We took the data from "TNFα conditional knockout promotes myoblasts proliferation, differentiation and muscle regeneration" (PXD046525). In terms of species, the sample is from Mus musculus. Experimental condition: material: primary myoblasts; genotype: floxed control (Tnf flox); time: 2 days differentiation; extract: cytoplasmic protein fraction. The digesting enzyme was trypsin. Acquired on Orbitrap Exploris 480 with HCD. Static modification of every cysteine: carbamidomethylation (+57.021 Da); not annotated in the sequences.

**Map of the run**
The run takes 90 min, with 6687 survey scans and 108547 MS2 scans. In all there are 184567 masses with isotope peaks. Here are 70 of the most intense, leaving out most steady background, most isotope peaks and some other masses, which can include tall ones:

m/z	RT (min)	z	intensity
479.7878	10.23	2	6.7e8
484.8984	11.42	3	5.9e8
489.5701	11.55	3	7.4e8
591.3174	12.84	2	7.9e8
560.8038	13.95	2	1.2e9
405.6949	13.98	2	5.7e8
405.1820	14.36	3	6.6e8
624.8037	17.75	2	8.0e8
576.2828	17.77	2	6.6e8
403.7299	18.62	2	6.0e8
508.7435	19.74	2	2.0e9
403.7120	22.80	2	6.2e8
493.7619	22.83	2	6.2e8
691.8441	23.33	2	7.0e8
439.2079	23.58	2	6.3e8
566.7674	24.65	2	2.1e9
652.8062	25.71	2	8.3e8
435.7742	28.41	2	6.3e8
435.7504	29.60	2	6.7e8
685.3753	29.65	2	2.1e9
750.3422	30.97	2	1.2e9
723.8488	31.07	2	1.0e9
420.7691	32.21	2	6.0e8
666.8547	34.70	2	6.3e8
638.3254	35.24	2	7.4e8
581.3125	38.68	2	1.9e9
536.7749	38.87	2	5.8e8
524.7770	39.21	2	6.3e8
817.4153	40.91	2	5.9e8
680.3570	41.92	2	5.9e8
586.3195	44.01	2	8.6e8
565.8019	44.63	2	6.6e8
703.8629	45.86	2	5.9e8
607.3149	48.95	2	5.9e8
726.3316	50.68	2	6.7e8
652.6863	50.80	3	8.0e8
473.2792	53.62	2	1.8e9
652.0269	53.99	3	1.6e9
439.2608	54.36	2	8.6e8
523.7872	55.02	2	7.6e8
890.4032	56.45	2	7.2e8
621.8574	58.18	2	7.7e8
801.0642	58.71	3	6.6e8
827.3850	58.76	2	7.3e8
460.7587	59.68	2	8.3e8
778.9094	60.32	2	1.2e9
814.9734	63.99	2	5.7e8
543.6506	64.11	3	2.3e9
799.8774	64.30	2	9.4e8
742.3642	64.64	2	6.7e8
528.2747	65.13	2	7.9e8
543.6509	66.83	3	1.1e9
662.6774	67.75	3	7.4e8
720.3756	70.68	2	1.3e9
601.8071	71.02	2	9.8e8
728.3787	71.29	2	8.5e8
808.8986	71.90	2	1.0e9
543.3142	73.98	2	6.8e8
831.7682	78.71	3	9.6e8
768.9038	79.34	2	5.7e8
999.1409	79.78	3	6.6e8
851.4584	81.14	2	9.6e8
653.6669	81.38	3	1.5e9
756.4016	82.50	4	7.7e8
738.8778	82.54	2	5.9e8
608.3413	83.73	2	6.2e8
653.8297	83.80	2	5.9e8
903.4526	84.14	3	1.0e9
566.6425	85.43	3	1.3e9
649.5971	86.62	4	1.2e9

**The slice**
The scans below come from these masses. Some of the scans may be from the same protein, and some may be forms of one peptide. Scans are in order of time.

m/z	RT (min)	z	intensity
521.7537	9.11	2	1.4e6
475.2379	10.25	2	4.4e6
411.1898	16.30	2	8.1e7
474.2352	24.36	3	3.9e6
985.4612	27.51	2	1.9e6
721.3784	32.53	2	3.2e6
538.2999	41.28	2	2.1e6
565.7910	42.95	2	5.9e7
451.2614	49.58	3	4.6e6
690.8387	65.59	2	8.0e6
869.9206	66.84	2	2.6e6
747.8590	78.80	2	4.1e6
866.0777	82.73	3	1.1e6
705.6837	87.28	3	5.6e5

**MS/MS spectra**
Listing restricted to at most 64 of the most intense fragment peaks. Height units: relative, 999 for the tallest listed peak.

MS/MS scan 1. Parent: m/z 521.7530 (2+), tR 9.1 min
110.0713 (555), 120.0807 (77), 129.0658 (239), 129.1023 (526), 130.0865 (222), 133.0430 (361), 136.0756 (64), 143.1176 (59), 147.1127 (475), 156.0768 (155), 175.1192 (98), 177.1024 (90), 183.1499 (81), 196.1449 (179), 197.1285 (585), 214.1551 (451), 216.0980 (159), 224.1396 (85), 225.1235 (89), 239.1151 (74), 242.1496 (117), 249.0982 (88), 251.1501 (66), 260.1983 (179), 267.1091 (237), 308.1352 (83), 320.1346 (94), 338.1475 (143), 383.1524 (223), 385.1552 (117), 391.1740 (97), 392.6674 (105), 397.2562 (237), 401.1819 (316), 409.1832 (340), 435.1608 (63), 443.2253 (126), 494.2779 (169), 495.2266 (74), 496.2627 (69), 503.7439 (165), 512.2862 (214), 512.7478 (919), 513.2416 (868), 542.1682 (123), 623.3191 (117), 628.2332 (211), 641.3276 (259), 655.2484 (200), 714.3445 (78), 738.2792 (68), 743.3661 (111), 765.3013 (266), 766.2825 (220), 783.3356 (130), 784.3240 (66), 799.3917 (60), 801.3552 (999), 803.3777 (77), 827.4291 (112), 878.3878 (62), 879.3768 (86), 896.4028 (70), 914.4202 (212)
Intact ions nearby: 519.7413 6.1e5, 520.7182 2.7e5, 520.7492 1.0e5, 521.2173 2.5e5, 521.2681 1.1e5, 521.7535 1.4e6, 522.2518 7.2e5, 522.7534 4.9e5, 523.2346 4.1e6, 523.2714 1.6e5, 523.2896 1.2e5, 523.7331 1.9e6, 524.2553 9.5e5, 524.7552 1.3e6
What each peak is:
147.1127 y1 +K
260.1983 y2 +I
397.2562 y3 +H
512.2862 y4 +D
641.3276 y5 +E
801.3552 y6 +C
401.1819 y6++
242.1496 b2 +QI
896.4028 b7
129.1023 y1-H2O
130.0865 y1-NH3
494.2779 y4-H2O
623.3191 y5-H2O
783.3356 y6-H2O
784.3240 y6-NH3
392.6674 y6-NH3++
224.1396 b2-H2O
225.1235 b2-NH3
385.1552 b3-NH3
628.2332 b5-H2O
765.3013 b6-H2O
766.2825 b6-NH3
383.1524 b6-H2O++
878.3878 b7-H2O
879.3768 b7-NH3
214.1551 a2
512.7478 parent-H2O++
513.2416 parent-NH3++
251.1501 internal-HI
542.1682 internal-CEDH
110.0713 immonium H
133.0430 immonium C(cam)
Best match: QICEDHIK
Estimated confidence: firm, 99%
Source protein: Cullin-4B (Cul4b, A2A432)

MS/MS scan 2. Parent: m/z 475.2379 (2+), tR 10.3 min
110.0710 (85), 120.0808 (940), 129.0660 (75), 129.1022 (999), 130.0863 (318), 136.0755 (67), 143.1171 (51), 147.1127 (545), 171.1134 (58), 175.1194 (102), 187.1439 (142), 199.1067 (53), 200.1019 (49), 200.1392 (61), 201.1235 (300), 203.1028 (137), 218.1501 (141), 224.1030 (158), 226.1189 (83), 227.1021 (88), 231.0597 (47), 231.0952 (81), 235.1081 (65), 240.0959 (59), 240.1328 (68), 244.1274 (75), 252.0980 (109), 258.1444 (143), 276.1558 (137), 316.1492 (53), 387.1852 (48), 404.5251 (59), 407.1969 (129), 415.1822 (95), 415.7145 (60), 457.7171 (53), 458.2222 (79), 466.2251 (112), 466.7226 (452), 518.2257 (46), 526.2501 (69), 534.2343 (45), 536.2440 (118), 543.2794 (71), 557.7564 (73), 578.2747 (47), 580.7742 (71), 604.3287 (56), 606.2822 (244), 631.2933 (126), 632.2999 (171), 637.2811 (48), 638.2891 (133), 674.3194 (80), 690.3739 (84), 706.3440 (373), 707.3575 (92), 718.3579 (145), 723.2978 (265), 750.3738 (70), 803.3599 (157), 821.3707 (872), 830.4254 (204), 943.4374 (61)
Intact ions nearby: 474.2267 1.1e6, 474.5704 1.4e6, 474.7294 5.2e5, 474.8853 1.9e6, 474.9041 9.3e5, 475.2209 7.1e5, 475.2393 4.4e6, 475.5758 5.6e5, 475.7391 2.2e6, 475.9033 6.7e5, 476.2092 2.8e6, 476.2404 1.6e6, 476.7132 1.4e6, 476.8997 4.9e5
What each peak is:
147.1127 y1 +K
276.1558 y2 +E
407.1969 y3 +M
536.2440 y4 +E
706.3440 y6 +GL
821.3707 y7 +D
244.1274 b2 +KD
543.2794 b5 +GLE
674.3194 b6 +M
803.3599 b7 +E
129.1022 y1-H2O
130.0863 y1-NH3
258.1444 y2-H2O
518.2257 y4-H2O
632.2999 y5-NH3
226.1189 b2-H2O
227.1021 b2-NH3
199.1067 b4-NH3++
526.2501 b5-NH3
466.7226 parent-NH3++
143.1171 internal-GL-CO
171.1134 internal-GL
415.1822 internal-DGLE
Best match: KDGLEMEK
Estimated confidence: firm, 99%
Source protein: Translationally-controlled tumor protein (Tpt1, P63028)

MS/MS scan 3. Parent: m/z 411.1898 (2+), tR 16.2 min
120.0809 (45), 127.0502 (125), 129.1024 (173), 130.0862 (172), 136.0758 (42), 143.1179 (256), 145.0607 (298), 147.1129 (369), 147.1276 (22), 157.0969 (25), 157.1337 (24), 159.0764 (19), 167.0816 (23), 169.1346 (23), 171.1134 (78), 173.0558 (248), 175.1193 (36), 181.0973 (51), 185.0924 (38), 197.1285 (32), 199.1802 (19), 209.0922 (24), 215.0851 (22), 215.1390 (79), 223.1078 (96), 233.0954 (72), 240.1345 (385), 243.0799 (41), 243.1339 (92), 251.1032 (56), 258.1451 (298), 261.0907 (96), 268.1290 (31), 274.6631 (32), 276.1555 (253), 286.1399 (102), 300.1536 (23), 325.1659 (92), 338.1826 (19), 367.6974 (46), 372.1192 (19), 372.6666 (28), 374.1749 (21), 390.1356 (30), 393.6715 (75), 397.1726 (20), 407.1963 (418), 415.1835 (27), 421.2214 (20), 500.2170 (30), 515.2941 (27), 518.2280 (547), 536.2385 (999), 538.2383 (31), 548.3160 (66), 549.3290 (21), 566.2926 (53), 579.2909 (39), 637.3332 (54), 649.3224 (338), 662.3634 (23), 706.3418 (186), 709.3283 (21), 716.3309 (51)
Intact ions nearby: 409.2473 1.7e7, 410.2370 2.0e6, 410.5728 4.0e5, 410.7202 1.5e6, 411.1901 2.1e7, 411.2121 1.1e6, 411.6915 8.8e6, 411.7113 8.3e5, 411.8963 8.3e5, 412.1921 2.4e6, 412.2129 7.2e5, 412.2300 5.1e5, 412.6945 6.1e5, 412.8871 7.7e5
Relative to scan 2, this peptide measures about 128.10 Da lighter. The peaks in common include scan 2's y1, y2, y3, y4 and y6. Moved by the same mass: scan 2's b5 to 415.1835 (b4 here).
What each peak is:
147.1129 y1 +K
276.1555 y2 +E
407.1963 y3 +M
536.2385 y4 +E
649.3224 y5 +L
325.1659 y5++
706.3418 y6 +G
173.0558 b2 +DG
286.1399 b3 +L
415.1835 b4 +E
129.1024 y1-H2O
130.0862 y1-NH3
518.2280 y4-H2O
268.1290 b3-H2O
397.1726 b4-H2O
145.0607 a2
258.1451 a3
143.1179 internal-GL-CO
171.1134 internal-GL
215.1390 internal-LE-CO
233.0954 internal-EM-CO
243.0799 internal-EM-H2O
243.1339 internal-LE
261.0907 internal-EM
300.1536 internal-GLE
374.1749 internal-LEM
390.1356 internal-EME
Best match: DGLEMEK
Estimated confidence: firm, 99%
Source protein: Translationally-controlled tumor protein (Tpt1, P63028)

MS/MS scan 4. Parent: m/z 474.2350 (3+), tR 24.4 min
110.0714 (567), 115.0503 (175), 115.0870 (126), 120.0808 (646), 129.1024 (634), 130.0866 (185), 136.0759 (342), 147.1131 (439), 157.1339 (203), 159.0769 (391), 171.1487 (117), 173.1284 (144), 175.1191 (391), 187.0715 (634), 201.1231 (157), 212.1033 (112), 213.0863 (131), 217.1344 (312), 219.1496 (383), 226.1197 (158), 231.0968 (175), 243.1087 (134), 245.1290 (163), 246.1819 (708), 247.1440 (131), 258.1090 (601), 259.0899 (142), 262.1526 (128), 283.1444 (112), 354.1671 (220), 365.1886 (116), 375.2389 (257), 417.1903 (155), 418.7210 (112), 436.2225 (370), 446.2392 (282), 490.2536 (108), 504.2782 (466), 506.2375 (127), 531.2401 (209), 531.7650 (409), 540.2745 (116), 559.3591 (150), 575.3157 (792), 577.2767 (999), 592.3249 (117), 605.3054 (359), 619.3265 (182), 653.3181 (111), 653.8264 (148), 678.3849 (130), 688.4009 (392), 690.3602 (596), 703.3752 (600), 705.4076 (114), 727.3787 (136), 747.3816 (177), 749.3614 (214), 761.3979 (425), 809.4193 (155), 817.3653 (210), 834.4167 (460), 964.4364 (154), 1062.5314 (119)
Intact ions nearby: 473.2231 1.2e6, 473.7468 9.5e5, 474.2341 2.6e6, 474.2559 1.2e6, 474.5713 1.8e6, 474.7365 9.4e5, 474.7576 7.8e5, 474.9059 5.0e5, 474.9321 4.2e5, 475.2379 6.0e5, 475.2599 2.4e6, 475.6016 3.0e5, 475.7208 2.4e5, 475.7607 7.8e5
What each peak is:
147.1131 y1 +K
246.1819 y2 +V
490.2536 y4 +ED
1062.5314 y9
531.7650 y9++
605.3054 y10++ +F
653.8264 y11++ +P
436.2225 y11+++
115.0503 b2 +GG
212.1033 b3 +P
129.1024 y1-H2O
130.0866 y1-NH3
120.0808 immonium F
Best match: GGPFTEDKVEDVK
Estimated confidence: good, 90%
Source protein: Solute carrier family 15 member 4 (Slc15a4, Q91W98)
Likely also present: ISQLEMAR [z=2] - y1 175.1191, b2 201.1231, y4 506.2375, y5 619.3265, y6 747.3816, y7 834.4167

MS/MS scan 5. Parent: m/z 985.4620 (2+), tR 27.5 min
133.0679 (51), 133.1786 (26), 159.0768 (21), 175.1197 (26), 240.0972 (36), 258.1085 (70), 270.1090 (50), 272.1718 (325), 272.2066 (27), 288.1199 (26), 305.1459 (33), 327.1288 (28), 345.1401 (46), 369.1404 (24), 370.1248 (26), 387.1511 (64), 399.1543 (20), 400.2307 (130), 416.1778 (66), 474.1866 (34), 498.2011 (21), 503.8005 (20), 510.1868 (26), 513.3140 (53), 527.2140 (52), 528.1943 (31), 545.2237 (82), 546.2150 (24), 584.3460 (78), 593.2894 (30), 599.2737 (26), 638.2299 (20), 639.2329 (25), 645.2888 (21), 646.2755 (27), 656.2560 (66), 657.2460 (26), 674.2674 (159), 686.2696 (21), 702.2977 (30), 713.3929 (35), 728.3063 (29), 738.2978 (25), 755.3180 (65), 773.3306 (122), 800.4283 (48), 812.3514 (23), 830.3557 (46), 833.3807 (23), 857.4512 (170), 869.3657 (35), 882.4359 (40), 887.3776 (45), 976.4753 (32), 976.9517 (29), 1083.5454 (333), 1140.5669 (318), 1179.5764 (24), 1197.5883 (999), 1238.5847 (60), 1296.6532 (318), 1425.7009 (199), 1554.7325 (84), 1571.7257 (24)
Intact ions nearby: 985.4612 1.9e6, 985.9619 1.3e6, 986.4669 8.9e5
What each peak is:
175.1197 y1 +R
272.1718 y2 +P
400.2307 y3 +Q
513.3140 y4 +L
584.3460 y5 +A
713.3929 y6 +E
800.4283 y7 +S
857.4512 y8 +G
1083.5454 y10 +PE
1140.5669 y11 +G
1197.5883 y12 +G
1296.6532 y13 +V
1425.7009 y14 +E
1554.7325 y15 +E
159.0768 b2 +AS
288.1199 b3 +E
416.1778 b4 +Q
545.2237 b5 +E
674.2674 b6 +E
773.3306 b7 +V
830.3557 b8 +G
887.3776 b9 +G
1179.5764 y12-H2O
270.1090 b3-H2O
399.1543 b4-NH3
527.2140 b5-H2O
528.1943 b5-NH3
656.2560 b6-H2O
657.2460 b6-NH3
755.3180 b7-H2O
812.3514 b8-H2O
869.3657 b9-H2O
976.9517 parent-NH3++
240.0972 internal-EQ-H2O
258.1085 internal-EQ
327.1288 internal-SEQ-H2O
345.1401 internal-SEQ
369.1404 internal-EQE-H2O
387.1511 internal-EQE
474.1866 internal-SEQE
Best match: ASEQEEVGGPEGSEALQPR
Estimated confidence: firm, 99%
Source protein: Nucleolar protein 3 (Nol3, Q9D1X0)

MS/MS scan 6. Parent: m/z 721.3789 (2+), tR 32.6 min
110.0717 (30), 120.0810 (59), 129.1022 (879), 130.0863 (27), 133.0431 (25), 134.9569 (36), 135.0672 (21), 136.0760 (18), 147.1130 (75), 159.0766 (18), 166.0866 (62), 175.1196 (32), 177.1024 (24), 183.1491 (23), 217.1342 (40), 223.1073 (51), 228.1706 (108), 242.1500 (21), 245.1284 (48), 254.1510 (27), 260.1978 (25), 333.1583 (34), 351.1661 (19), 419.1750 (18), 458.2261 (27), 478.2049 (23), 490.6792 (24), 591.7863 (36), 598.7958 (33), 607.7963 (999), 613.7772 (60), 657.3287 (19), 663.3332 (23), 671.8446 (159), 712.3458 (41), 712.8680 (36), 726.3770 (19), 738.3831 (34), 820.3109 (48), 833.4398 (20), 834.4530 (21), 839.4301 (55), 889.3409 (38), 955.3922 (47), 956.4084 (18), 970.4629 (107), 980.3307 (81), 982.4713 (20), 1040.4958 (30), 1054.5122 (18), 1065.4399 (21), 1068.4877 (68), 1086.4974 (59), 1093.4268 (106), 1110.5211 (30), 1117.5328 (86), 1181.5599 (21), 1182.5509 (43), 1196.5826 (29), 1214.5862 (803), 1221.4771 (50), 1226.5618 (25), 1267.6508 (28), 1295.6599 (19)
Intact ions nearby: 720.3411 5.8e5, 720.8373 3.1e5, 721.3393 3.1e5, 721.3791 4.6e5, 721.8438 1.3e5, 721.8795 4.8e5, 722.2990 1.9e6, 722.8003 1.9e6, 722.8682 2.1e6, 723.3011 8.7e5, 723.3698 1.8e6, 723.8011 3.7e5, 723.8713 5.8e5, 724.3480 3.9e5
What each peak is:
147.1130 y1 +K
260.1978 y2 +I
738.3831 y7
839.4301 y8 +T
970.4629 y9 +M
1117.5328 y10 +F
1214.5862 y11 +P
607.7963 y11++
671.8446 y12++ +K
228.1706 b2 +VK
1054.5122 b10
1182.5509 b11 +Q
591.7863 b11++
1295.6599 b12 +I
129.1022 y1-H2O
130.0863 y1-NH3
1196.5826 y11-H2O
598.7958 y11-H2O++
1267.6508 a12
712.8680 parent-NH3++
159.0766 internal-TG
217.1342 internal-PF-CO
242.1500 internal-QI
245.1284 internal-PF
120.0810 immonium F
Best match: VKPFMTGAAEQIK with a sodium ion in place of a proton (+21.982 Da) (unlocalised)
Estimated confidence: good, 90%
Source protein: Translationally-controlled tumor protein (Tpt1, P63028)

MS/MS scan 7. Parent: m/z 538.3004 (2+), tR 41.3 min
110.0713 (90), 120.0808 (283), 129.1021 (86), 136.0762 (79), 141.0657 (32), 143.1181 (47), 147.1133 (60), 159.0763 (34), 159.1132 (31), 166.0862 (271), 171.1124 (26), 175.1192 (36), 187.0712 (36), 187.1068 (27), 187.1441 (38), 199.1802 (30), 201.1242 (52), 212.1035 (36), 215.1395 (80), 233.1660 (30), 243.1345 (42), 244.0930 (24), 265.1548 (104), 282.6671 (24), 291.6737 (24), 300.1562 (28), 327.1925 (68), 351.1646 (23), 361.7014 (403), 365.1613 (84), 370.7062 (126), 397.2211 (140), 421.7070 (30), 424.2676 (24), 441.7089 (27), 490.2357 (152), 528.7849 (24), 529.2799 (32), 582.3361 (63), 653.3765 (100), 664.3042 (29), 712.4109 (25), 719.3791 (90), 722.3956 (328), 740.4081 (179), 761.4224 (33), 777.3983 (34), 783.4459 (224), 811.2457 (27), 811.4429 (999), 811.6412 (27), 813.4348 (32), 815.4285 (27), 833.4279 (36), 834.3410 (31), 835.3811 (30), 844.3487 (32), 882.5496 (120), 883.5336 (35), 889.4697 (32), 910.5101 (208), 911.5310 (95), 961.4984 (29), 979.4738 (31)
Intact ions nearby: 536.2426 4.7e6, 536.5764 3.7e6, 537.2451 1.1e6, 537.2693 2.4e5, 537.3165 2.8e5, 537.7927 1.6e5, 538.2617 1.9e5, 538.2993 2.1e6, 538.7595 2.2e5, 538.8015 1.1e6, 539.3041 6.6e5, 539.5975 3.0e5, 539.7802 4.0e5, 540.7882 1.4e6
What each peak is:
166.0862 y1 +F
265.1548 y2 +V
424.2676 b4
582.3361 b6 +SA
291.6737 b6++
653.3765 b7 +A
327.1925 b7++
740.4081 b8 +S
370.7062 b8++
811.4429 b9 +A
910.5101 b10 +V
282.6671 b6-H2O++
722.3956 b8-H2O
361.7014 b8-H2O++
397.2211 b9-H2O++
712.4109 a8
783.4459 a9
141.0657 internal-SA-H2O
143.1181 internal-AV-CO
159.0763 internal-SA
159.1132 internal-VS-CO
171.1124 internal-AV
187.1068 internal-VS
120.0808 immonium F
Best match: RPAVSAASAVF
Estimated confidence: firm, 99%
Source protein: Solute carrier family 15 member 4 (Slc15a4, Q91W98)

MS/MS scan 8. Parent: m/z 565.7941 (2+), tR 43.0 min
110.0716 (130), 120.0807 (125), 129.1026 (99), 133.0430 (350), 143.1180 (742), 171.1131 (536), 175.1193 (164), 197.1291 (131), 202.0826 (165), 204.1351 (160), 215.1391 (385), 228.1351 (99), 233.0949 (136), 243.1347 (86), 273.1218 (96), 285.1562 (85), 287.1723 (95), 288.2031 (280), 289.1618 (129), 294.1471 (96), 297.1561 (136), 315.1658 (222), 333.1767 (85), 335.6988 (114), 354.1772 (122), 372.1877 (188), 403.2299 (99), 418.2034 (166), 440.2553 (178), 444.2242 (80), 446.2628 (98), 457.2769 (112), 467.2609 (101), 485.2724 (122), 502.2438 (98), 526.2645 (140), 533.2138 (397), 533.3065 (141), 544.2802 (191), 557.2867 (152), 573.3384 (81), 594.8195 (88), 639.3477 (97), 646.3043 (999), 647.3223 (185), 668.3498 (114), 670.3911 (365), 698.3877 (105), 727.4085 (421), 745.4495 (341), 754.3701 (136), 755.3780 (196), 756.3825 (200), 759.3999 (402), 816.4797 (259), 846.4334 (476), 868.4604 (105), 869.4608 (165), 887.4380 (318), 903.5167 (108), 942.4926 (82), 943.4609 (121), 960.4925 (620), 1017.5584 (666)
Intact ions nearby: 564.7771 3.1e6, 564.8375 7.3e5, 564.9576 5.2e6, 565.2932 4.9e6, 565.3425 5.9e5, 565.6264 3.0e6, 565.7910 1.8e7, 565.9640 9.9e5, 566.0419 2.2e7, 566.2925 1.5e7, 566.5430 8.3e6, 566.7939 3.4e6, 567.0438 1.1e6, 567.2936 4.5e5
What each peak is:
175.1193 y1 +R
289.1618 y2 +N
418.2034 y3 +E
759.3999 y6 +LLD
846.4334 y7 +S
171.1131 b2 +GL
285.1562 b3 +N
372.1877 b4 +S
485.2724 b5 +L
354.1772 b4-H2O
467.2609 b5-H2O
143.1180 a2
457.2769 a5
557.2867 parent-NH3++
297.1561 internal-LNS-H2O
315.1658 internal-LNS
Best match: GLNSLLDENR
Estimated confidence: firm, 99%
Source protein: Cullin-4B (Cul4b, A2A432)

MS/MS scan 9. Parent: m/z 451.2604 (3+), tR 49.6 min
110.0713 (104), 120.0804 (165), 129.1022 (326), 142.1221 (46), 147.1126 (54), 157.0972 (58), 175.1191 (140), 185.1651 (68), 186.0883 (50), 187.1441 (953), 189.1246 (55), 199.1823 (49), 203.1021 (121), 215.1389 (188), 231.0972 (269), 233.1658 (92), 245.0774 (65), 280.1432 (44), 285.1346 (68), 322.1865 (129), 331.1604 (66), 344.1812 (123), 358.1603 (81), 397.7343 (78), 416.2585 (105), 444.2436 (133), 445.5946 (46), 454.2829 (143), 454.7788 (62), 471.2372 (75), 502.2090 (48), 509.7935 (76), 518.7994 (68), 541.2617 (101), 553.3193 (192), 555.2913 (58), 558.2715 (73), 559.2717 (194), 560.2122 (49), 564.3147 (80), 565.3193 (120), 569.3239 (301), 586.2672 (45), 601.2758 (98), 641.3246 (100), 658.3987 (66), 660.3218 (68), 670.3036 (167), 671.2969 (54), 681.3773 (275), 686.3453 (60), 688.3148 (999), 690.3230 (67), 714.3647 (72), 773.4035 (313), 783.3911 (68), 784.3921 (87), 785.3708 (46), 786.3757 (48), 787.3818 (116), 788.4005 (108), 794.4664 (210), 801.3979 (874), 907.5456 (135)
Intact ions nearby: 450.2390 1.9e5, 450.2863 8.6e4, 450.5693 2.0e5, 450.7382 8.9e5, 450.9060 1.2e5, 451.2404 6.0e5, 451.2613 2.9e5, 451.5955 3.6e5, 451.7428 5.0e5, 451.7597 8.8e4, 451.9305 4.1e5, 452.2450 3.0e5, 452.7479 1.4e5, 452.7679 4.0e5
What each peak is:
175.1191 y1 +R
416.2585 y3 +QI
553.3193 y4 +H
681.3773 y5 +Q
794.4664 y6 +L
397.7343 y6++
907.5456 y7 +I
454.2829 y7++
518.7994 y8++ +E
569.3239 y9++ +T
215.1389 b2 +TL
509.7935 y8-H2O++
187.1441 a2
344.1812 internal-LTE
110.0713 immonium H
Best match: TLTEILQHQIR
Estimated confidence: firm, 99%
Source protein: Arylamine N-acetyltransferase 2 (Nat2, P50295) (or a close relative)

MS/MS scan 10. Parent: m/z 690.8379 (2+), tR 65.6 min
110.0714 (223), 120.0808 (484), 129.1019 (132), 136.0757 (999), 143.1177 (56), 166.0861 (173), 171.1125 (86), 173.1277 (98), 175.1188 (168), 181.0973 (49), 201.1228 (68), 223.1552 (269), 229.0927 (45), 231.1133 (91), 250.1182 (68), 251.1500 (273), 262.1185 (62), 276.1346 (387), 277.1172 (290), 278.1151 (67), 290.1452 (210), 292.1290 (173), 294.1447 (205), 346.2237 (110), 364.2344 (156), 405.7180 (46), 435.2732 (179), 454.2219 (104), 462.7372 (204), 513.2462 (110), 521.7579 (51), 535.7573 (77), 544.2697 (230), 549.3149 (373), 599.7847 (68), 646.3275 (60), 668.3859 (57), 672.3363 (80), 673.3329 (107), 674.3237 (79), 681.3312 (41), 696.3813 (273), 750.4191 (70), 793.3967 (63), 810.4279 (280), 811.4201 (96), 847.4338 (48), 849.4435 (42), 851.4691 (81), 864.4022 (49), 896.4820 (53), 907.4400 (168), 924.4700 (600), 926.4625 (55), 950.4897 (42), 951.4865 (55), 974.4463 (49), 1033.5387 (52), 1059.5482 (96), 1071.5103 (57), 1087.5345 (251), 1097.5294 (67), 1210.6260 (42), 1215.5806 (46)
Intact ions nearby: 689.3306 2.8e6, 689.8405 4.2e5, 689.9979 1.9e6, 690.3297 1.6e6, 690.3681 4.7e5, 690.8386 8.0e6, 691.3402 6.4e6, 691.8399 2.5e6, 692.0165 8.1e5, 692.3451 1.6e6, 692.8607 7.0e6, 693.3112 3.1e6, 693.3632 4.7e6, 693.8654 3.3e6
What each peak is:
166.0861 y1 +F
294.1447 y2 +Q
251.1500 b2 +HI
364.2344 b3 +L
435.2732 b4 +A
549.3149 b5 +N
696.3813 b6 +F
810.4279 b7 +N
405.7180 b7++
924.4700 b8 +N
462.7372 b8++
1087.5345 b9 +Y
544.2697 b9++
1215.5806 b10 +Q
276.1346 y2-H2O
277.1172 y2-NH3
346.2237 b3-H2O
793.3967 b7-NH3
907.4400 b8-NH3
454.2219 b8-NH3++
535.7573 b9-NH3++
599.7847 b10-NH3++
223.1552 a2
668.3859 a6
229.0927 internal-NN
250.1182 internal-NY-CO
262.1185 internal-NF
278.1151 internal-NY
292.1290 internal-YQ
110.0714 immonium H
120.0808 immonium F
136.0757 immonium Y
Best match: HILANFNNYQF
Estimated confidence: firm, 99%
Source protein: Translationally-controlled tumor protein (Tpt1, P63028)

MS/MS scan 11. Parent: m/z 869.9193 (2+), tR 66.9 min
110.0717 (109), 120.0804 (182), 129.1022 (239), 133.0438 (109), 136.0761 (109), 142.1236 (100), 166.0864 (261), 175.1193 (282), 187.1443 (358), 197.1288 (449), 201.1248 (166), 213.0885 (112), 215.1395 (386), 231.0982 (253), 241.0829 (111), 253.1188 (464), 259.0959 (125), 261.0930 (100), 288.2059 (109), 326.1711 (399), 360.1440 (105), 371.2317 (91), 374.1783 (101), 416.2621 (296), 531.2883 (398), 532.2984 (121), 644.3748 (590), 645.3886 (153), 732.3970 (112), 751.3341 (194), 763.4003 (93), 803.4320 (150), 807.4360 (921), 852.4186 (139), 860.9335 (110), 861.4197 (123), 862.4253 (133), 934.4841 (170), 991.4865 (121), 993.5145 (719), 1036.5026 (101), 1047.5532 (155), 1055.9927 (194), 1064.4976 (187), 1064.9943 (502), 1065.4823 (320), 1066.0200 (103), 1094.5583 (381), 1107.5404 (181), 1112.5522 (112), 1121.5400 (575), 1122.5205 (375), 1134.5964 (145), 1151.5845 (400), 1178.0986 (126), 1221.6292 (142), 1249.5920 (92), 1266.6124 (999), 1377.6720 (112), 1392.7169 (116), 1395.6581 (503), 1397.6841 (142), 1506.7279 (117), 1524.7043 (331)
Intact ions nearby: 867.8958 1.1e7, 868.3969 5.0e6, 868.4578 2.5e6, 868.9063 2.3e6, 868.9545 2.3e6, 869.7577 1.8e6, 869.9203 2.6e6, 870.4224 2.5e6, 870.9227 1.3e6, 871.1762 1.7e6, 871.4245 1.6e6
What each peak is:
175.1193 y1 +R
288.2059 y2 +I
416.2621 y3 +Q
531.2883 y4 +D
644.3748 y5 +L
807.4360 y6 +Y
993.5145 y7 +W
1094.5583 y8 +T
1151.5845 y9 +G
1266.6124 y10 +N[Deamidated]
1395.6581 y11 +E
1524.7043 y12 +E
215.1395 b2 +LT
1249.5920 y10-NH3
197.1288 b2-H2O
326.1711 b3-H2O
187.1443 a2
213.0885 internal-TE-H2O
231.0982 internal-TE
136.0761 immonium Y
Best match: LTEEN[Deamidated]GTWYLDQIR
Estimated confidence: firm, 99%
Source protein: Arylamine N-acetyltransferase 2 (Nat2, P50295) (or a close relative)

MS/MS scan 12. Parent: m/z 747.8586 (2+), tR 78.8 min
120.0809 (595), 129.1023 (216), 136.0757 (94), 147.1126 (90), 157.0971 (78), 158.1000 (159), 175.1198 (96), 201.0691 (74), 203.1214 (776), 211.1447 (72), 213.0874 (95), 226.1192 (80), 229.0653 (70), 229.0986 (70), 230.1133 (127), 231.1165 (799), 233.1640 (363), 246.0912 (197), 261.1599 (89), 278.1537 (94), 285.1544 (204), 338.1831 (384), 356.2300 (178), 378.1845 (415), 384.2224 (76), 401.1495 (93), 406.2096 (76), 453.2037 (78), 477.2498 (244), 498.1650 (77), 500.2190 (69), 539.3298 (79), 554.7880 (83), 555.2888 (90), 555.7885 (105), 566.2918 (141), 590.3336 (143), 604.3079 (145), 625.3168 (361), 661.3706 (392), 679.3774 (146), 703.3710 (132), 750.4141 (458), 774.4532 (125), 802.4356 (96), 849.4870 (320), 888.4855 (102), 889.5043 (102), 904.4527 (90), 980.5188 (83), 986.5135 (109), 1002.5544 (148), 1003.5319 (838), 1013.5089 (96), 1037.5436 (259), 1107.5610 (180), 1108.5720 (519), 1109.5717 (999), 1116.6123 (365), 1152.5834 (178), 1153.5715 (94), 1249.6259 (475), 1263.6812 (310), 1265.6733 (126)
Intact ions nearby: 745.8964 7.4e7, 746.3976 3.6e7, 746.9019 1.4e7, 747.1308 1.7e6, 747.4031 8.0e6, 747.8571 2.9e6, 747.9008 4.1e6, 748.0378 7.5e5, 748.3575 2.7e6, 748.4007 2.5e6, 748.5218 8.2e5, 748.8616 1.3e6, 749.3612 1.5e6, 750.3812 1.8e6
What each peak is:
175.1198 y1 +R
338.1831 y2 +Y
453.2037 y3 +D
566.2918 y4 +L
679.3774 y5 +L
750.4141 y6 +A
849.4870 y7 +V
980.5188 y8 +M
1037.5436 y9 +G
1152.5834 y10 +D
1249.6259 y11 +P
625.3168 y11++
246.0912 b2 +MN
661.3706 y5-H2O
229.0653 b2-NH3
498.1650 b5-NH3
401.1495 internal-PDGM
500.2190 internal-PDGMV
136.0757 immonium Y
Best match: MNPDGMVALLDYR
Estimated confidence: firm, 99%
Source protein: Translationally-controlled tumor protein (Tpt1, P63028)

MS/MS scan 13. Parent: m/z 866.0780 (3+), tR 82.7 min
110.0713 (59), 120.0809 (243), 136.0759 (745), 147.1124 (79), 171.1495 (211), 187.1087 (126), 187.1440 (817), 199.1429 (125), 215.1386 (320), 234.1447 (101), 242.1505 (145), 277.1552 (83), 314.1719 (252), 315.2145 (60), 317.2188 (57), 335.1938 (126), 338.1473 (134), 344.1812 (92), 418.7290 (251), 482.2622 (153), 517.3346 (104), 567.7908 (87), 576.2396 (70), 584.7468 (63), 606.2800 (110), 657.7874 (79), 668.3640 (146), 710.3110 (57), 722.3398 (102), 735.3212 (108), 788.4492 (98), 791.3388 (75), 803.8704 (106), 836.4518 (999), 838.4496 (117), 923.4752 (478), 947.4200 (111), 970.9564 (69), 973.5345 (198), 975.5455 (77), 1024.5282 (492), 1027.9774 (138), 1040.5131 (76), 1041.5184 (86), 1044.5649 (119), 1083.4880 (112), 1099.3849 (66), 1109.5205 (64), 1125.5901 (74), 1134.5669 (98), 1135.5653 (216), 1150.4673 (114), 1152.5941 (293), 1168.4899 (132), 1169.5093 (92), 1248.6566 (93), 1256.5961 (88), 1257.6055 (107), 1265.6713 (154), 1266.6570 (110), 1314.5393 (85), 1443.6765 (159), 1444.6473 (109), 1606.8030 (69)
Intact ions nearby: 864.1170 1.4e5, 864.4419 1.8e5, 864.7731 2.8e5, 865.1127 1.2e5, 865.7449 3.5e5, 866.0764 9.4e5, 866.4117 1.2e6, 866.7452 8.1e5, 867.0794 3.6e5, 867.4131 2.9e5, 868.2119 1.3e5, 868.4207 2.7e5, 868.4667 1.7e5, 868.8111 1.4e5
What each peak is:
147.1124 y1 +K
234.1447 y2 +S
335.1938 y3 +T
482.2622 y4 +F
668.3640 y6 +SV
836.4518 y8 +PA
418.7290 y8++
923.4752 y9 +S
1024.5282 y10 +T
1152.5941 y11 +Q
1265.6713 y12 +L
215.1386 b2 +TI
344.1812 b3 +E
606.2800 b5 +DF
735.3212 b6 +E
1168.4899 b10
1444.6473 b12 +YL
1134.5669 y11-H2O
1135.5653 y11-NH3
567.7908 y11-H2O++
1248.6566 y12-NH3
1150.4673 b10-H2O
1314.5393 b11-NH3
187.1440 a2
187.1087 internal-SV
242.1505 internal-LQ
277.1552 internal-YL
120.0809 immonium F
136.0759 immonium Y
Best match: TIEDFESMNTYLQTSPASVFTSK
Estimated confidence: firm, 99%
Source protein: Arylamine N-acetyltransferase 2 (Nat2, P50295)

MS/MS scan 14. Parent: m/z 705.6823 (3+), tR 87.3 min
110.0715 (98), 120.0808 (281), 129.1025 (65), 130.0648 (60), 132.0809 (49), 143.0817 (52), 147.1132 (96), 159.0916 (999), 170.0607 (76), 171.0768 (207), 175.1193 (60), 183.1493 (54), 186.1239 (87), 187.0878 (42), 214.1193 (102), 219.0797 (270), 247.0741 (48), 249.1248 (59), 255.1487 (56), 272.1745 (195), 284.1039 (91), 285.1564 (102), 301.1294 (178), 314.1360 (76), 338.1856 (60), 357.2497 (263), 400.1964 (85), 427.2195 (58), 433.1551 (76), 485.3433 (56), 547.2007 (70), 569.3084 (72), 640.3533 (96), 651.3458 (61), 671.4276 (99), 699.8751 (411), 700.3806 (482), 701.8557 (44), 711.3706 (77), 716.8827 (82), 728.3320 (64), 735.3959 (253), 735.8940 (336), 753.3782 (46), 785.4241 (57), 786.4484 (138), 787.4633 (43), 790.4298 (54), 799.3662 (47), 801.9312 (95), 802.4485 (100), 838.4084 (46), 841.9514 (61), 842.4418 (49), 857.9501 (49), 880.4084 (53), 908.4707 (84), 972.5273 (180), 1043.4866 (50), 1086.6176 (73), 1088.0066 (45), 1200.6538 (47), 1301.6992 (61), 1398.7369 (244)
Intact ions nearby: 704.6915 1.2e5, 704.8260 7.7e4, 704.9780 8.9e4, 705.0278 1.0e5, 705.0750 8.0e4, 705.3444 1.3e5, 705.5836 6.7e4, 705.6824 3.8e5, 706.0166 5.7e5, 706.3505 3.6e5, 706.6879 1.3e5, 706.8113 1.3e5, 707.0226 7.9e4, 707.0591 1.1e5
What each peak is:
147.1132 y1 +K
357.2497 y3 +PL
485.3433 y4 +K
671.4276 y5 +W
786.4484 y6 +D
972.5273 y7 +W
1200.6538 y9 +DL
1301.6992 y10 +T
651.3458 y10++
1398.7369 y11 +P
699.8751 y11++
735.3959 y12++ +A
841.9514 y14++ +NV
247.0741 b2 +DM
433.1551 b3 +W
547.2007 b4 +N
129.1025 y1-H2O
219.0797 a2
186.1239 internal-NV-CO
214.1193 internal-NV
285.1564 internal-NVA
301.1294 internal-WN
314.1360 internal-PTD
400.1964 internal-WNV
427.2195 internal-PTDL
159.0916 immonium W
700.3806 y11++ 13C
735.8940 y12++ 13C
Best match: DMWNVAPTDLWDWKPLK
Estimated confidence: firm, 99%
Source protein: Ribonucleoside-diphosphate reductase large subunit (Rrm1, P07742)

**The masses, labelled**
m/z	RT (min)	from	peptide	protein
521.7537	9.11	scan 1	QICEDHIK	Cul4b
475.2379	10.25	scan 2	KDGLEMEK	Tpt1
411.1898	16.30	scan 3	DGLEMEK	Tpt1
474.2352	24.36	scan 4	GGPFTEDKVEDVK	Slc15a4
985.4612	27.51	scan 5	ASEQEEVGGPEGSEALQPR	Nol3
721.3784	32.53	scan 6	VKPFMTGAAEQIK with a sodium ion in place of a proton (+21.982 Da); the site is not settled	Tpt1
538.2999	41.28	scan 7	RPAVSAASAVF	Slc15a4
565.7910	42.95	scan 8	GLNSLLDENR	Cul4b
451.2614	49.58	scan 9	TLTEILQHQIR	Nat2 (or a close relative)
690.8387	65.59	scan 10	HILANFNNYQF	Tpt1
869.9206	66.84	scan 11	LTEEN[Deamidated]GTWYLDQIR	Nat2 (or a close relative)
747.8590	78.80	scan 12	MNPDGMVALLDYR	Tpt1
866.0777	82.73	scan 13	TIEDFESMNTYLQTSPASVFTSK	Nat2
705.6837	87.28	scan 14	DMWNVAPTDLWDWKPLK	Rrm1

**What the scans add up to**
- Scans 1 and 8: 2 peptides of Cullin-4B (Cul4b, A2A432). These scans cover residues 319-326 and 517-526 of its 970 residues.
- Scans 2, 3, 6, 10 and 12: 5 peptides of Translationally-controlled tumor protein (Tpt1, P63028). These scans cover residues 111-134, 140-152 and 164-171 of its 172 residues.
- Scans 4 and 7: 2 peptides of Solute carrier family 15 member 4 (Slc15a4, Q91W98). These scans cover residues 13-23 and 305-317 of its 574 residues.
- Scans 9, 11 and 13: 3 peptides of Arylamine N-acetyltransferase 2 (Nat2, P50295). These scans cover residues 23-33, 152-165 and 198-220 of its 290 residues. 2 of the peptides could also come from a close relative.